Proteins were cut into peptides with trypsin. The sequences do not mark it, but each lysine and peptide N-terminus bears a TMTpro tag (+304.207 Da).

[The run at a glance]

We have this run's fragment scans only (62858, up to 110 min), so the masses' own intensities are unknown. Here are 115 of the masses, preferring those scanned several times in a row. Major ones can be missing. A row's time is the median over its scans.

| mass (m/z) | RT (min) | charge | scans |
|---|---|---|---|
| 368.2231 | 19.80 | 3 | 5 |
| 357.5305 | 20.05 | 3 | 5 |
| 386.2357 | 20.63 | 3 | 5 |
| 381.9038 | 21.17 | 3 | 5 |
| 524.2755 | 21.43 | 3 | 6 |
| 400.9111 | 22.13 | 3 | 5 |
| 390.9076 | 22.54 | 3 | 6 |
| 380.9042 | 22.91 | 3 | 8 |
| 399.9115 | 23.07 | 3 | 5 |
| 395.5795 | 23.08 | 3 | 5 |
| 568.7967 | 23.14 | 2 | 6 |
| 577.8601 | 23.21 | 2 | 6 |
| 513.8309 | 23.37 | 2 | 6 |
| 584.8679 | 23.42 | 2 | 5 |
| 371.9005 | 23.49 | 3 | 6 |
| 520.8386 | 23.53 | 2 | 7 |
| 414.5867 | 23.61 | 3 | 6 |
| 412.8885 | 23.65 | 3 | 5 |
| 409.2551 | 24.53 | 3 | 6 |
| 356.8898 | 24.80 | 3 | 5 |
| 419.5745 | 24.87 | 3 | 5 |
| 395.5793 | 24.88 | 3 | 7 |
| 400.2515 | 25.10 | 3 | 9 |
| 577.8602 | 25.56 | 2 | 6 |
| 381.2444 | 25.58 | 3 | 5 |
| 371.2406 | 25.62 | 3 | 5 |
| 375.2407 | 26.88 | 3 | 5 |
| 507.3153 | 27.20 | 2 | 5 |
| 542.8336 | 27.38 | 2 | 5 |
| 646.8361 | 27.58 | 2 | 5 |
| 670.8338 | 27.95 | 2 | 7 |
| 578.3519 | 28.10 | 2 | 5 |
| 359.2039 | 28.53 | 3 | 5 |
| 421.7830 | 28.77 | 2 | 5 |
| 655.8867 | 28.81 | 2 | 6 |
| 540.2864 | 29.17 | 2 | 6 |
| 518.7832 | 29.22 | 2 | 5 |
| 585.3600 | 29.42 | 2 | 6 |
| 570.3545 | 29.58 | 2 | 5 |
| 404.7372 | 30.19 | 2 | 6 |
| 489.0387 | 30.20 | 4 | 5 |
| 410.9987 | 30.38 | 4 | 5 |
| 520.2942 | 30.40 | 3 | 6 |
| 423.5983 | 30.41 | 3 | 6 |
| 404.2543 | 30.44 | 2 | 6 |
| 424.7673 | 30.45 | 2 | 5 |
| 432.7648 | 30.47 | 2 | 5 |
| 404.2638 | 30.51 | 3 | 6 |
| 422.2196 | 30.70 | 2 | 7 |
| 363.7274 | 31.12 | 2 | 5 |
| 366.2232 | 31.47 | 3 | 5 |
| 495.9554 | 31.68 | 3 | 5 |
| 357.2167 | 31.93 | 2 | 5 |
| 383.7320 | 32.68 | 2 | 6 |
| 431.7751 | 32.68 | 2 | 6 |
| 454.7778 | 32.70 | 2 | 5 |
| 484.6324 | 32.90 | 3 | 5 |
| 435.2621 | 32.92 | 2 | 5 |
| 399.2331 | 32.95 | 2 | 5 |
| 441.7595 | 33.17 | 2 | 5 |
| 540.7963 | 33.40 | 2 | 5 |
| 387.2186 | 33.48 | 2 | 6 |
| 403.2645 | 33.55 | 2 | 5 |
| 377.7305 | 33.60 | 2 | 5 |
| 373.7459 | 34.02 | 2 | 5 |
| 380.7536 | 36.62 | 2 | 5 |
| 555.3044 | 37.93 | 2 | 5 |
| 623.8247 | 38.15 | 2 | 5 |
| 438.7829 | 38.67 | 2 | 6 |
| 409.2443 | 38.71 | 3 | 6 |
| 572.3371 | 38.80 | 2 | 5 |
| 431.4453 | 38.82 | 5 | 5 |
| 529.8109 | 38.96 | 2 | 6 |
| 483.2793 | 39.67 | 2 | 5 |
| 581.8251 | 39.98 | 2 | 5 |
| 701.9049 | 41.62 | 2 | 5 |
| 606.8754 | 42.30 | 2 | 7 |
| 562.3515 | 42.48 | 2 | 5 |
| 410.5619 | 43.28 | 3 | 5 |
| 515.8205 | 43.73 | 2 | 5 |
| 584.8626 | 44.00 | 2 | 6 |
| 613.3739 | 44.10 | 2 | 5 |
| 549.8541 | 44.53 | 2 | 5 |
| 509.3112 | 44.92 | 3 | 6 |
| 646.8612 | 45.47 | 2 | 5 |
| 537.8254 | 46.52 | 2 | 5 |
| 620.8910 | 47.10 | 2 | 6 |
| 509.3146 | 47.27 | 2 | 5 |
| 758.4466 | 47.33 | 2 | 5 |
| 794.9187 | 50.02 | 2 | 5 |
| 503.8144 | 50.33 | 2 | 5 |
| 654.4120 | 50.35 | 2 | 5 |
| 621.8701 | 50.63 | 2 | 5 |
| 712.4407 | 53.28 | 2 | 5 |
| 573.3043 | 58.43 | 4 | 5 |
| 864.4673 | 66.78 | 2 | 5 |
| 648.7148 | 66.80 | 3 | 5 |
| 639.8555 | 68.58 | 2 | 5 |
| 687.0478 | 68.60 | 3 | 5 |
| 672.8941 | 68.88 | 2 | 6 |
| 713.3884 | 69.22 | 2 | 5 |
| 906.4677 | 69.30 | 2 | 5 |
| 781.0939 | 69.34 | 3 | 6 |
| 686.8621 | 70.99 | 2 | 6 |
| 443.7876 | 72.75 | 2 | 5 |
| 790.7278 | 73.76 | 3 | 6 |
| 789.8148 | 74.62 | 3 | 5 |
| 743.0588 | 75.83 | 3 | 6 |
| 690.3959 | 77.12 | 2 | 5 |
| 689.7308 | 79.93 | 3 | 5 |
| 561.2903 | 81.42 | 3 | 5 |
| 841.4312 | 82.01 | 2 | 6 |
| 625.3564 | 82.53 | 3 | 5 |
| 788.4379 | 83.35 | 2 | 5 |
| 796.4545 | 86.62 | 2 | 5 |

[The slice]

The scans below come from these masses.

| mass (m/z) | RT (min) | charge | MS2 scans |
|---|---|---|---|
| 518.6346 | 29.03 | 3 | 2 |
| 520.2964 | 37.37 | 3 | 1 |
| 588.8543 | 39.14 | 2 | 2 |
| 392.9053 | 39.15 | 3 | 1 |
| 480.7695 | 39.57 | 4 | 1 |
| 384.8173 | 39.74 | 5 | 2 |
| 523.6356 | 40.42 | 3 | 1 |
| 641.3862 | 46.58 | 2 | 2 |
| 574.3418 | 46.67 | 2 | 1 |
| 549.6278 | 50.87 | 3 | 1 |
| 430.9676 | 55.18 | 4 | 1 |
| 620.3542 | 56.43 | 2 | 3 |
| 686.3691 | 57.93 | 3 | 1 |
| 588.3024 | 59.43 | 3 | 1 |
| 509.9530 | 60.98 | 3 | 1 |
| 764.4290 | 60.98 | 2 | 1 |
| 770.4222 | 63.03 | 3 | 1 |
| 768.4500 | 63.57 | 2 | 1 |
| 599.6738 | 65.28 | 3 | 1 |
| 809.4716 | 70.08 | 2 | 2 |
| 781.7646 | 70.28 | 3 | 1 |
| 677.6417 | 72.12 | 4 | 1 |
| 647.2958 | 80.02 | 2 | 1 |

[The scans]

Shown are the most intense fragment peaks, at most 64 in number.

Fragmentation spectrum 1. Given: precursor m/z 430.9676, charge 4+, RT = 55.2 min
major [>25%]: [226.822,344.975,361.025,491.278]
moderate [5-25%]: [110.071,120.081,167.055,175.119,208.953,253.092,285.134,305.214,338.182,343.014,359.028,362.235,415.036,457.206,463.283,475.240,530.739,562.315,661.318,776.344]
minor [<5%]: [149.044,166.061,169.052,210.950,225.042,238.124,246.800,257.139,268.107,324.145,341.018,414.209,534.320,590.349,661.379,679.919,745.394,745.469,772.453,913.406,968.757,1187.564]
Best hit: GEAVFHDWHYR
Conf.: secure
Fragment annotation:
y1	175.119
y2	338.182
y3	475.240
y3(2+)	238.124
y4	661.318
y5	776.344
y6	913.406
y6(2+)	457.206
y7(2+)	530.739
b1	362.235
b2	491.278
b3	562.315
b4	661.379
a2	463.283
a3	534.320
immonium H	110.071
immonium F	120.081
cleaved tag	305.214

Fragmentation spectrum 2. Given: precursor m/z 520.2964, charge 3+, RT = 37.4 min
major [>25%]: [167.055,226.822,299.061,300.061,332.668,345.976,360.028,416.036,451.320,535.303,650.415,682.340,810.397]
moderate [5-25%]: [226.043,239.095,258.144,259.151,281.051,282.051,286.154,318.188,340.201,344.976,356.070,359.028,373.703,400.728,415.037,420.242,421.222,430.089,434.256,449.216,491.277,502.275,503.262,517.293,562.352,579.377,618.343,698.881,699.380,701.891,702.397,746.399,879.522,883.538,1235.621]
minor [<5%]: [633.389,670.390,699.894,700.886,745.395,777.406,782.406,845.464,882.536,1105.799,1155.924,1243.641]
Best hit: ETM[Oxidation]QVAQK
Conf.: secure
Fragment annotation:
y1	451.320
y2	579.377
y3	650.415
b1	434.256
b2	535.303
b3	682.340
b4	810.397
y2-NH3	562.352
y3-NH3	633.389
b2-H2O	517.293
b3-CH4SO	618.343
b4-CH4SO	746.399
b5-CH4SO	845.464
a4	782.406

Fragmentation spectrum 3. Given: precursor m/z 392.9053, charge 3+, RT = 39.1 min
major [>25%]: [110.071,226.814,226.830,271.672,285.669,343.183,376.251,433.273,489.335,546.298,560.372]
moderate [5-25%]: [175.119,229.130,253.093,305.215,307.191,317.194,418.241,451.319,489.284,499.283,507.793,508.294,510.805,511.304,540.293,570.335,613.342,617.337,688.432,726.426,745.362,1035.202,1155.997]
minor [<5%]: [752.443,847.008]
Best hit: AIAAGATAAR
Conf.: secure
Fragment annotation:
y1	175.119
y3	317.194
y4	418.241
y6	546.298
y7	617.337
b1	376.251
b2	489.335
b3	560.372
b5	688.432
y2-NH3	229.130
cleaved tag	305.215

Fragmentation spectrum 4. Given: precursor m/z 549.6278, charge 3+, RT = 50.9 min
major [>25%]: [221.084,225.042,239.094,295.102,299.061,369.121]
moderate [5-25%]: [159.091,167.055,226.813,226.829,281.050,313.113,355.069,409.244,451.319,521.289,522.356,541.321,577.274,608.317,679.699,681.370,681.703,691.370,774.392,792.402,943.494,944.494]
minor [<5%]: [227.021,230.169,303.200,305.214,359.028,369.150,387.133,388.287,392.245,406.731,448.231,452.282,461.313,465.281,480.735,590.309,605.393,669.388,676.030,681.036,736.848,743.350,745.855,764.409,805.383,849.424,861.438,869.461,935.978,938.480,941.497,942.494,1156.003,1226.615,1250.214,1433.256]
Best hit: SESPSWM[Oxidation]AK
Conf.: probable
Fragment annotation:
y1	451.319
y2	522.356
y3	669.388
y5	942.494
b1	392.245
b2	521.289
b3	608.317
b5	792.402
y3-CH4SO	605.393
b3-H2O	590.309
b5-H2O	774.392
a5	764.409
immonium W	159.091
cleaved tag	305.214

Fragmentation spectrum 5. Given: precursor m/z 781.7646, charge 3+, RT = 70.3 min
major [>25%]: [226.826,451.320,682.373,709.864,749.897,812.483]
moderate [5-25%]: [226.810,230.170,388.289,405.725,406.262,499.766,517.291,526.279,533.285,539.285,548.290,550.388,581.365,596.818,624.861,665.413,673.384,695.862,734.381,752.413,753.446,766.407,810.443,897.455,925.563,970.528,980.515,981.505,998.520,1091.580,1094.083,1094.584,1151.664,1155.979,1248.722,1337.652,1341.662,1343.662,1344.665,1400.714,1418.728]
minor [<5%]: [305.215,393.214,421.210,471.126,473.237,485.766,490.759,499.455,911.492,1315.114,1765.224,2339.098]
Best hit: RYADTSPPPEIFDVK
Conf.: secure
Fragment annotation:
y1	451.320
y2	550.388
y3	665.413
y4	812.483
y5	925.563
y7	1151.664
y8	1248.722
y8(2+)	624.861
y9(2+)	673.384
b4	810.443
b4(2+)	405.725
b5	911.492
b6	998.520
b6(2+)	499.766
b7(2+)	548.290
b8(2+)	596.818
b10	1418.728
b10(2+)	709.864
b11(2+)	766.407
b13(2+)	897.455
b6-H2O	980.515
b6-NH3	981.505
b6-H2O(2+)	490.759
b7-H2O(2+)	539.285
b10-H2O	1400.714
a6	970.528
int. PPPE	421.210
cleaved tag	305.215

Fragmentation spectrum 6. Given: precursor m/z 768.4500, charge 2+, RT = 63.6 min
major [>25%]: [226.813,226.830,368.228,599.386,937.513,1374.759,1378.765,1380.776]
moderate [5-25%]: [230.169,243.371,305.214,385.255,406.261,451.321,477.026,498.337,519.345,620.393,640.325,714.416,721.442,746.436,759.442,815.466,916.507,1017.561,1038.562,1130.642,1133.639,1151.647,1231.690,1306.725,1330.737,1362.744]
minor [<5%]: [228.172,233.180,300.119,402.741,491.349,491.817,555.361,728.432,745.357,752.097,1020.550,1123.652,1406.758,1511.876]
Best hit: TITTTDTLPIR
Conf.: secure
Fragment annotation:
y3	385.255
y4	498.337
y5	599.386
y6	714.416
y7	815.466
y8	916.507
y9	1017.561
y10	1130.642
b1	406.261
b2	519.345
b3	620.393
b4	721.442
b6	937.513
b7	1038.562
b8	1151.647
y3-NH3	368.228
b7-H2O	1020.550
b8-H2O	1133.639
a2	491.349
a8	1123.652
prec-H2O(2+)	759.442
cleaved tag	305.214

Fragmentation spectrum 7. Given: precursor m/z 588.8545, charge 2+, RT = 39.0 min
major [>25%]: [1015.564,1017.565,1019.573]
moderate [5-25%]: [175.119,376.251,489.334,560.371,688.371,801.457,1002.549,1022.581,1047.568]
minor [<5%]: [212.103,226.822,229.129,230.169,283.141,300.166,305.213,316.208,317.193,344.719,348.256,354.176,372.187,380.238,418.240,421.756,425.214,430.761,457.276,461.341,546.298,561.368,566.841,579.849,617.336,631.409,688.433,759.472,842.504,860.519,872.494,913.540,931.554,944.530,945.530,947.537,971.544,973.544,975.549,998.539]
Same neutral mass as scan 3, at another charge and at about the same time. Recurring here: that scan's b2, b3, b5, y1, y3, y4, y6 and y7.
Best hit: AIAAGATAAR
Conf.: secure
Fragment annotation:
y1	175.119
y3	317.193
y4	418.240
y6	546.298
y7	617.336
y8	688.371
y9	801.457
b1	376.251
b2	489.334
b3	560.371
b4	631.409
b5	688.433
b6	759.472
b7	860.519
b8	931.554
y2-NH3	229.129
y3-NH3	300.166
b7-H2O	842.504
b8-H2O	913.540
a1	348.256
a2	461.341
prec-H2O(2+)	579.849
cleaved tag	305.213

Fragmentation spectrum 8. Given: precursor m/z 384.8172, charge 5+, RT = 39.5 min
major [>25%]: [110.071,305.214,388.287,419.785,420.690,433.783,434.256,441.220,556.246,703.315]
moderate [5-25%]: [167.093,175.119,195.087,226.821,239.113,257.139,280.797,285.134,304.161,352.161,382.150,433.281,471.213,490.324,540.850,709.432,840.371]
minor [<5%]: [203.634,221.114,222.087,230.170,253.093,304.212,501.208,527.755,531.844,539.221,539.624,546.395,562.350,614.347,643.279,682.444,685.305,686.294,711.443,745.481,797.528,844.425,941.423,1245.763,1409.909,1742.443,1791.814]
Best hit: EKITHFDHER
Conf.: secure
Fragment annotation:
y1	175.119
y2	304.161
y3	441.220
y3(2+)	221.114
y4	556.246
y5	703.315
y5(2+)	352.161
y6	840.371
y6(2+)	420.690
y6(3+)	280.797
y7	941.423
y7(2+)	471.213
y8(2+)	527.755
b1	434.256
b2(2+)	433.783
b3(2+)	490.324
b4(2+)	540.850
y4-NH3	539.221
y5-H2O	685.305
y5-NH3	686.294
b4-H2O(2+)	531.844
int. TH	239.113
int. DH	253.093
int. HF-CO	257.139
int. HF	285.134
int. THFD	501.208
int. KI	546.395
immonium H	110.071
cleaved tag	305.214

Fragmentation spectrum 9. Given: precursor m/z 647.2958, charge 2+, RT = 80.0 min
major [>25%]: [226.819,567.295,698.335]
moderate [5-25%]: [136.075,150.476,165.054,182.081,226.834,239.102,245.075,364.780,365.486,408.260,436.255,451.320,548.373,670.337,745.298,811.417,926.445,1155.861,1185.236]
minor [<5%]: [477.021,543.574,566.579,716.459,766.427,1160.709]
Best hit: MMMIDEGY
Conf.: secure
Fragment annotation:
y1	182.081
y2	239.102
b1	436.255
b2	567.295
b3	698.335
b4	811.417
b5	926.445
a1	408.260
a3	670.337
int. DE	245.075
immonium Y	136.075

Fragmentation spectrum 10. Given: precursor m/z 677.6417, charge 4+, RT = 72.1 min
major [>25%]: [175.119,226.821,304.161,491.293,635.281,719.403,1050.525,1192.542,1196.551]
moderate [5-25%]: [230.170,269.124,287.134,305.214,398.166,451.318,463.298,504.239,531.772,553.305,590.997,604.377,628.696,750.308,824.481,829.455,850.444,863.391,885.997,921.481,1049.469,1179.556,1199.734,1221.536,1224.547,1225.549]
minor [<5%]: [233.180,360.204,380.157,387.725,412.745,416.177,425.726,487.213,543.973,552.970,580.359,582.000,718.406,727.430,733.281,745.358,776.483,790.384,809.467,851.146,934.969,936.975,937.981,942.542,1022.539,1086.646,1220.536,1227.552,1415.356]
Best hit: REEVEDYKIIPFEK
Conf.: secure
Fragment annotation:
y1	451.318
y2	580.359
y3	727.430
y4	824.481
y4(2+)	412.745
b3	719.403
b3(2+)	360.204
b6(2+)	531.772
b8(2+)	829.455
b8(3+)	553.305
b9(2+)	885.997
b9(3+)	590.997
b10(2+)	942.542
b10(3+)	628.696
cleaved tag	305.214
Probably mixed in: WLDMAEER, 2+, precursor 677.34. Ions: y1 175.119, y2 304.161, y4 504.239, b2 604.377, y5 635.281, y6 750.308, b4 850.444, y7 863.391, b5 921.481, b6 1050.525

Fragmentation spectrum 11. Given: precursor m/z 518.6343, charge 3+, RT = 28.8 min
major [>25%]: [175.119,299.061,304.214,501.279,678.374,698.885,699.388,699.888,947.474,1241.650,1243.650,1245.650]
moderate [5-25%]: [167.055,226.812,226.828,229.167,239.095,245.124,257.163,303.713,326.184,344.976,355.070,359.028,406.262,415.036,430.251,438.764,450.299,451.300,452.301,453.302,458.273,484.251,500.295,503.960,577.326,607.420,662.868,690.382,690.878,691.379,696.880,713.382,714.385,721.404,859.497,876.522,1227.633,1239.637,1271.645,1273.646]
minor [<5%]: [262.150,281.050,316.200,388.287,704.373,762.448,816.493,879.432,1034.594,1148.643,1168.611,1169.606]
Best hit: TNGTPGDKR
Conf.: secure
Fragment annotation:
y1	175.119
y2	607.420
y2(2+)	304.214
y5	876.522
y5(2+)	438.764
y7	1034.594
y8	1148.643
b1	406.262
b3	577.326
b4	678.374
b7	947.474
y4-NH3	762.448
y5-NH3	859.497
y5-NH3(2+)	430.251

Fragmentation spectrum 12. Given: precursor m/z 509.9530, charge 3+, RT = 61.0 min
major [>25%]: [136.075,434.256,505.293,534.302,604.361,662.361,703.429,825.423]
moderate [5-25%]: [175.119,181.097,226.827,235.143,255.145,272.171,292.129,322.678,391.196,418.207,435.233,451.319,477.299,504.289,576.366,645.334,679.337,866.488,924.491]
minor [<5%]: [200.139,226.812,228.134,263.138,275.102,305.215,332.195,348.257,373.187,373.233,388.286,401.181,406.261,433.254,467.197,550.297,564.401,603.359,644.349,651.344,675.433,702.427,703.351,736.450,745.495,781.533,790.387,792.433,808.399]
Best hit: EAVVYQVYPR
Conf.: secure
Fragment annotation:
y1	175.119
y2	272.171
y3	435.233
y4	534.302
y5	662.361
y6	825.423
y7	924.491
b1	434.256
b2	505.293
b3	604.361
b4	703.429
b5	866.488
y2-NH3	255.145
y3-NH3	418.207
y5-NH3	645.334
y6-NH3	808.399
a1	406.261
a2	477.299
a3	576.366
a4	675.433
int. QV-CO	200.139
int. QV	228.134
int. VY-CO	235.143
int. VY	263.138
int. YQ	292.129
int. VYQ	391.196
immonium Y	136.075
cleaved tag	305.215

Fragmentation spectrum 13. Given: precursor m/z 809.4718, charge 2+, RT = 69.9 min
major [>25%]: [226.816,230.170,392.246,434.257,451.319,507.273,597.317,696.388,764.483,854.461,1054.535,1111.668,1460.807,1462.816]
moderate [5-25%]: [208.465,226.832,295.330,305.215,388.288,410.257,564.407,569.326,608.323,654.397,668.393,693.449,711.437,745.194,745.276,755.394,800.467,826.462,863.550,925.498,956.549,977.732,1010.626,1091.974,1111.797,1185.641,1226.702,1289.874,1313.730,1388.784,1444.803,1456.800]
Best hit: SN[Deamidated]TFVAELK
Conf.: secure
Fragment annotation:
y1	451.319
y2	564.407
y3	693.449
y4	764.483
y5	863.550
y6	1010.626
y7	1111.668
y8	1226.702
b1	392.246
b2	507.273
b3	608.323
b4	755.394
b5	854.461
b6	925.498
b7	1054.535
a5	826.462
prec-H2O(2+)	800.467
cleaved tag	305.215

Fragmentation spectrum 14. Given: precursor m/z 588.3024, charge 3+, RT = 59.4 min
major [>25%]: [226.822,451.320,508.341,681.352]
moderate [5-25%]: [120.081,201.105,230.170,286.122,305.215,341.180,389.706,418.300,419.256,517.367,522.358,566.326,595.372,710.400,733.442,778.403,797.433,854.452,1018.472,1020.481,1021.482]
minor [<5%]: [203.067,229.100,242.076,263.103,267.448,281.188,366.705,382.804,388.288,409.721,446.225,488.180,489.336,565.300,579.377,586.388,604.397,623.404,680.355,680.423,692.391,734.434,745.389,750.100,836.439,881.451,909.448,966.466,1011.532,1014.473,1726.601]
Best hit: NFDPMGSDSGK
Conf.: secure
Fragment annotation:
y1	451.320
y2	508.341
y3	595.372
y4	710.400
y5	797.433
y6	854.452
b1	419.256
b2	566.326
b3	681.352
b4	778.403
b5	909.448
b6	966.466
y4-H2O	692.391
y6-H2O	836.439
a5	881.451
int. PM-CO	201.105
int. SD	203.067
int. PM	229.100
int. FD	263.103
int. PMG	286.122
int. PMGSD	488.180
immonium F	120.081
cleaved tag	305.215

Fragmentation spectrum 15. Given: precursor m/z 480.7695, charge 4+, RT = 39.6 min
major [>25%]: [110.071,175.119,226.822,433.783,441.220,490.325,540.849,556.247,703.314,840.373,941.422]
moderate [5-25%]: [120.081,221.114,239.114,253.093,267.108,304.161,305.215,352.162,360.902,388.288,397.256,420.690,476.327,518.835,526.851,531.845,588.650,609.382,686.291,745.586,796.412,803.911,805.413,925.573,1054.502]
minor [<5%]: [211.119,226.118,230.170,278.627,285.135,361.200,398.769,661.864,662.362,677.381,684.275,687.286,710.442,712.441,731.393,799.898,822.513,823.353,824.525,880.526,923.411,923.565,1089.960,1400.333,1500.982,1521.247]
The same neutral mass as scan 8, in a different charge state and at about the same time. Recurring here: that scan's y3, y3(2+), y4, y5, y5(2+), y6, y6(2+) and y7.
Best hit: EKITHFDHER
Conf.: secure
Fragment annotation:
y1	175.119
y2	304.161
y3	441.220
y3(2+)	221.114
y4	556.247
y4(2+)	278.627
y5	703.314
y5(2+)	352.162
y6	840.373
y6(2+)	420.690
y7	941.422
y8	1054.502
b2(2+)	433.783
b3(2+)	490.325
b4(2+)	540.849
b5(2+)	609.382
y5-NH3	686.291
y6-NH3	823.353
y7-H2O	923.411
b4-H2O(2+)	531.845
int. TH-CO	211.119
int. TH	239.114
int. DH	253.093
int. HE	267.108
int. HF	285.135
immonium H	110.071
immonium F	120.081
cleaved tag	305.215

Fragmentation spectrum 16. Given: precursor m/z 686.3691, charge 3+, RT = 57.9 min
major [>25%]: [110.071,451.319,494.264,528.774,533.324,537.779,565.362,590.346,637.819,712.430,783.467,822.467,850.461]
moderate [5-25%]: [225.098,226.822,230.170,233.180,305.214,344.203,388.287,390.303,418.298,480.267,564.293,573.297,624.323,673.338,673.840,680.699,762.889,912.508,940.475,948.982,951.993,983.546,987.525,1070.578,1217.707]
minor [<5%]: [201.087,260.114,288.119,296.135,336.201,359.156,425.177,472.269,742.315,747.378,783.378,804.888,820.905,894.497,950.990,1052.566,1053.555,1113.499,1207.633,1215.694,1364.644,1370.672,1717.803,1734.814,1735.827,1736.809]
Best hit: IDGPYHSAEAFNK
Conf.: secure
Fragment annotation:
y1	451.319
y2	565.362
y3	712.430
y4	783.467
y5	912.508
y6	983.546
y7	1070.578
y8	1207.633
y11(2+)	762.889
b1	418.298
b2	533.324
b3	590.346
b5	850.461
b6	987.525
b6(2+)	494.264
b7(2+)	537.779
b8(2+)	573.297
b9(2+)	637.819
b10(2+)	673.338
y5-H2O	894.497
y7-H2O	1052.566
y7-NH3	1053.555
b7-H2O(2+)	528.774
b8-H2O(2+)	564.293
a1	390.303
a5	822.467
prec-NH3(3+)	680.699
int. AE	201.087
int. HS	225.098
int. SAE	288.119
int. HSA	296.135
int. SAEA	359.156
int. HSAE	425.177
immonium H	110.071
cleaved tag	305.214
b10(2+)+i	673.840

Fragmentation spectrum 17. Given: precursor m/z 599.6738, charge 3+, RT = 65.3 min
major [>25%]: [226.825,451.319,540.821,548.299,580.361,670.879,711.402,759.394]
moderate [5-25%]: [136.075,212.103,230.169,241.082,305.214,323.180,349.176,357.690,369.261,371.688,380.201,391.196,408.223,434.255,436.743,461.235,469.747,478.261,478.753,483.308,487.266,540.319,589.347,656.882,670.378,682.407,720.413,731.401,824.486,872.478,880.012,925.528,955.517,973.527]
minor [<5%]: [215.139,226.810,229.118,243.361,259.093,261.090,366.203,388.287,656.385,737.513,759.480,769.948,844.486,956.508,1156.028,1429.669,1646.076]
Best hit: ENPNITLMEK
Conf.: secure
Fragment annotation:
y1	451.319
y2	580.361
y3	711.402
y4	824.486
y5	925.528
b1	434.255
b2	548.299
b4	759.394
b5	872.478
b6	973.527
b6-H2O	955.517
b6-NH3	956.508
a4	731.401
a5	844.486
int. NP	212.103
int. IT	215.139
int. ME	261.090
cleaved tag	305.214

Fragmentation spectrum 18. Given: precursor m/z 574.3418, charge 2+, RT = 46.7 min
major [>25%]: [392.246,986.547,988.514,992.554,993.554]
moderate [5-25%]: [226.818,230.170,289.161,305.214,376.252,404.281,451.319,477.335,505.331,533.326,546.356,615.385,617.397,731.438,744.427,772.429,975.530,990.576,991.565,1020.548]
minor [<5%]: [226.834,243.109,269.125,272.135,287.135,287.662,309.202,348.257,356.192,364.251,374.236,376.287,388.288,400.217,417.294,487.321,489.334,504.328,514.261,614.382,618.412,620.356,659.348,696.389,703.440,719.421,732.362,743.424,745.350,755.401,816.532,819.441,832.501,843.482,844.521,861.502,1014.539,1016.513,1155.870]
Best hit: ALGANIER
Conf.: probable
Fragment annotation:
y6	659.348
y7	772.429
b1	376.252
b2	489.334
b3	546.356
b4	617.397
b5	731.438
b6	844.521
y2-NH3	287.135
y3-NH3	400.217
y4-NH3	514.261
y7-NH3	755.401
a1	348.257
a5	703.440
a6	816.532
cleaved tag	305.214

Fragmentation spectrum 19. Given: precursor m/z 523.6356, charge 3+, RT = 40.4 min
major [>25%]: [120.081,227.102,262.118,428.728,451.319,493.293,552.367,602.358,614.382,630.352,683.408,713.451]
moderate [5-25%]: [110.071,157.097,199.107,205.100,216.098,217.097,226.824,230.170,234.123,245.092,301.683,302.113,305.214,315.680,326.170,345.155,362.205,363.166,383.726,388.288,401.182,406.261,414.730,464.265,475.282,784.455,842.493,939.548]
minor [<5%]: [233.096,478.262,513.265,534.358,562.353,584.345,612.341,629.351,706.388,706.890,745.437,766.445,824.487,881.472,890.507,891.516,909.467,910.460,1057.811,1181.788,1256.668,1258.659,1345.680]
Best hit: TSHPEVYK
Conf.: secure
Fragment annotation:
y1	451.319
y2	614.382
y3	713.451
y4	842.493
y5	939.548
b1	406.261
b2	493.293
b3	630.352
b3(2+)	315.680
b5(2+)	428.728
b6(2+)	478.262
y4-H2O	824.487
b2-H2O	475.282
b3-H2O	612.341
a3	602.358
int. PEV	326.170
immonium H	110.071
cleaved tag	305.214

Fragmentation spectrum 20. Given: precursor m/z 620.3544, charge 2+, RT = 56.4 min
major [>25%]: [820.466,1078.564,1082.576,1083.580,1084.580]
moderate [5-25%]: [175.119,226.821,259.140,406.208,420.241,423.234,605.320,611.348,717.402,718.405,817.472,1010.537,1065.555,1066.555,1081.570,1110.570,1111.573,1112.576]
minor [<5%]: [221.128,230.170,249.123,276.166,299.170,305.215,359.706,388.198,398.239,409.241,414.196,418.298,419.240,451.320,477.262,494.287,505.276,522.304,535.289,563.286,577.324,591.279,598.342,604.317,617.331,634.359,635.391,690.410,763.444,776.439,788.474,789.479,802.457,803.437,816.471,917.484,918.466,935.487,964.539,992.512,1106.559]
Best hit: DGQLVFTR
Conf.: secure
Fragment annotation:
y1	175.119
y2	276.166
y3	423.234
y4	522.304
y5	635.391
y6	763.444
y7	820.466
b1	420.241
b2	477.262
b3	605.320
b4	718.405
b5	817.472
b6	964.539
y2-NH3	259.140
y3-NH3	406.208
y4-NH3	505.276
y7-H2O	802.457
y7-NH3	803.437
a3	577.324
a4	690.410
a5	789.479
prec-H2O(2+)	611.348
int. GQL	299.170
int. GQLV	398.239
cleaved tag	305.215

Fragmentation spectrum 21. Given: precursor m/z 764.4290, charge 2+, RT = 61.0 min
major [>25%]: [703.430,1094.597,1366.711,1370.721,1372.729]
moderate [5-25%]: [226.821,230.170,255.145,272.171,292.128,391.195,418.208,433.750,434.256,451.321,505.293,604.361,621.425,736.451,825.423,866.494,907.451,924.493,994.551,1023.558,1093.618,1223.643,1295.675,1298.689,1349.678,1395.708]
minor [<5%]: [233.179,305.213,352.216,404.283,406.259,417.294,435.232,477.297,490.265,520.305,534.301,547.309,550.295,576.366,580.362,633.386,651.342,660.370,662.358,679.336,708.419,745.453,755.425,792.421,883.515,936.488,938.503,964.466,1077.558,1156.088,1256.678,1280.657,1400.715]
Same neutral mass as scan 12, in a different charge state and at about the same time. Shared peaks include that scan's b4, b5, y2, y3, y4, y5, y6 and y7.
Best hit: EAVVYQVYPR
Conf.: secure
Fragment annotation:
y2	272.171
y3	435.232
y4	534.301
y5	662.358
y6	825.423
y7	924.493
y8	1023.558
y9	1094.597
b1	434.256
b2	505.293
b3	604.361
b4	703.430
b5	866.494
b6	994.551
b7	1093.618
b8	1256.678
y2-NH3	255.145
y3-NH3	418.208
a1	406.259
a2	477.297
a3	576.366
prec-H2O(2+)	755.425
int. VYQ	391.195
int. VVYQ	490.265
cleaved tag	305.213
Probably mixed in: MNELDGIK, 2+, precursor 764.44. Ions: y1 451.321, b2 550.295, y3 621.425, b3 679.336, y4 736.451, b4 792.421, b5 907.451, b6 964.466, b7 1077.558

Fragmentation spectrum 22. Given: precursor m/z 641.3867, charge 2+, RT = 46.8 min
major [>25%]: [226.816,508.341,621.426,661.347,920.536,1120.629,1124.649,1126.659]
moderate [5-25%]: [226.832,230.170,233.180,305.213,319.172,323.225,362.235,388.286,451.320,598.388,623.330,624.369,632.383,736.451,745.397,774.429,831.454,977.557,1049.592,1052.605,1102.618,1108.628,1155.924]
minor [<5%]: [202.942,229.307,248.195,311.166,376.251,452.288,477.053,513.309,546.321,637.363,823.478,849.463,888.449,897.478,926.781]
Best hit: GPSDLGK
Conf.: secure
Fragment annotation:
y1	451.320
y2	508.341
y3	621.426
y4	736.451
y5	823.478
y6	920.536
b1	362.235
b3	546.321
b4	661.347
b5	774.429
b6	831.454
prec-H2O(2+)	632.383
cleaved tag	305.213

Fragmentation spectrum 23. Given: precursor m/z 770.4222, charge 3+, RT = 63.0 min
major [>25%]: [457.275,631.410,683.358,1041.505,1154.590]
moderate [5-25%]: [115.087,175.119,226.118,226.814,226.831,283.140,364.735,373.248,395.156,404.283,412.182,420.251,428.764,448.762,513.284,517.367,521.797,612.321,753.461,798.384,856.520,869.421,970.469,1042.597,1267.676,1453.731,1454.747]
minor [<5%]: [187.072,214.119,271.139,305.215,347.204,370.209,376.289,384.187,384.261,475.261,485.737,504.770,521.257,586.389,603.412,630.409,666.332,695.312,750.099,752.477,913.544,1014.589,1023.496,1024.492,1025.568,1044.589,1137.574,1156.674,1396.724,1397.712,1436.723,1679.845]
Best hit: VINPQGEIIATADAHQATR
Conf.: secure
Fragment annotation:
y1	175.119
y3	347.204
y4	475.261
y5	612.321
y6	683.358
y7	798.384
y8	869.421
y9	970.469
y9(2+)	485.737
y10	1041.505
y10(2+)	521.257
y11	1154.590
y12	1267.676
y13	1396.724
y14	1453.731
b1	404.283
b2	517.367
b3	631.410
b5	856.520
b6	913.544
y6-NH3	666.332
y10-H2O	1023.496
y11-NH3	1137.574
y14-NH3	1436.723
a1	376.289
a3	603.412
int. GE	187.072
int. PQ	226.118
int. PQG	283.140
int. PQGE	412.182
cleaved tag	305.215
y10-H2O+i	1024.492
y14+i	1454.747

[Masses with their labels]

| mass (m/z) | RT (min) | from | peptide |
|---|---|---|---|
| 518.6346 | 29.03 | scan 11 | TNGTPGDKR |
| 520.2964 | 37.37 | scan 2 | ETM[Oxidation]QVAQK |
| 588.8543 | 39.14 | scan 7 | AIAAGATAAR |
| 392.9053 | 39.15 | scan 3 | AIAAGATAAR |
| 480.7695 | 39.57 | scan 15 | EKITHFDHER |
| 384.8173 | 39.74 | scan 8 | EKITHFDHER |
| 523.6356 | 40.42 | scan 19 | TSHPEVYK |
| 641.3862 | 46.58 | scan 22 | GPSDLGK |
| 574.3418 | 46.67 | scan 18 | ALGANIER |
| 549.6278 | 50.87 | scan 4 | SESPSWM[Oxidation]AK |
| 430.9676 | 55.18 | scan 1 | GEAVFHDWHYR |
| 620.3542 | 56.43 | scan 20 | DGQLVFTR |
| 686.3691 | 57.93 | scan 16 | IDGPYHSAEAFNK |
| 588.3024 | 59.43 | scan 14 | NFDPMGSDSGK |
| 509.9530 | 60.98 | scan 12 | EAVVYQVYPR |
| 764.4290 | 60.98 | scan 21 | EAVVYQVYPR |
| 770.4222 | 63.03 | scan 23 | VINPQGEIIATADAHQATR |
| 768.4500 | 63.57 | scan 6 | TITTTDTLPIR |
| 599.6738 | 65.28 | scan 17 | ENPNITLMEK |
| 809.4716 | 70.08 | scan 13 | SN[Deamidated]TFVAELK |
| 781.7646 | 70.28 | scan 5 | RYADTSPPPEIFDVK |
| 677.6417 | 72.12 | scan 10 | REEVEDYKIIPFEK |
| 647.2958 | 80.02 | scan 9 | MMMIDEGY |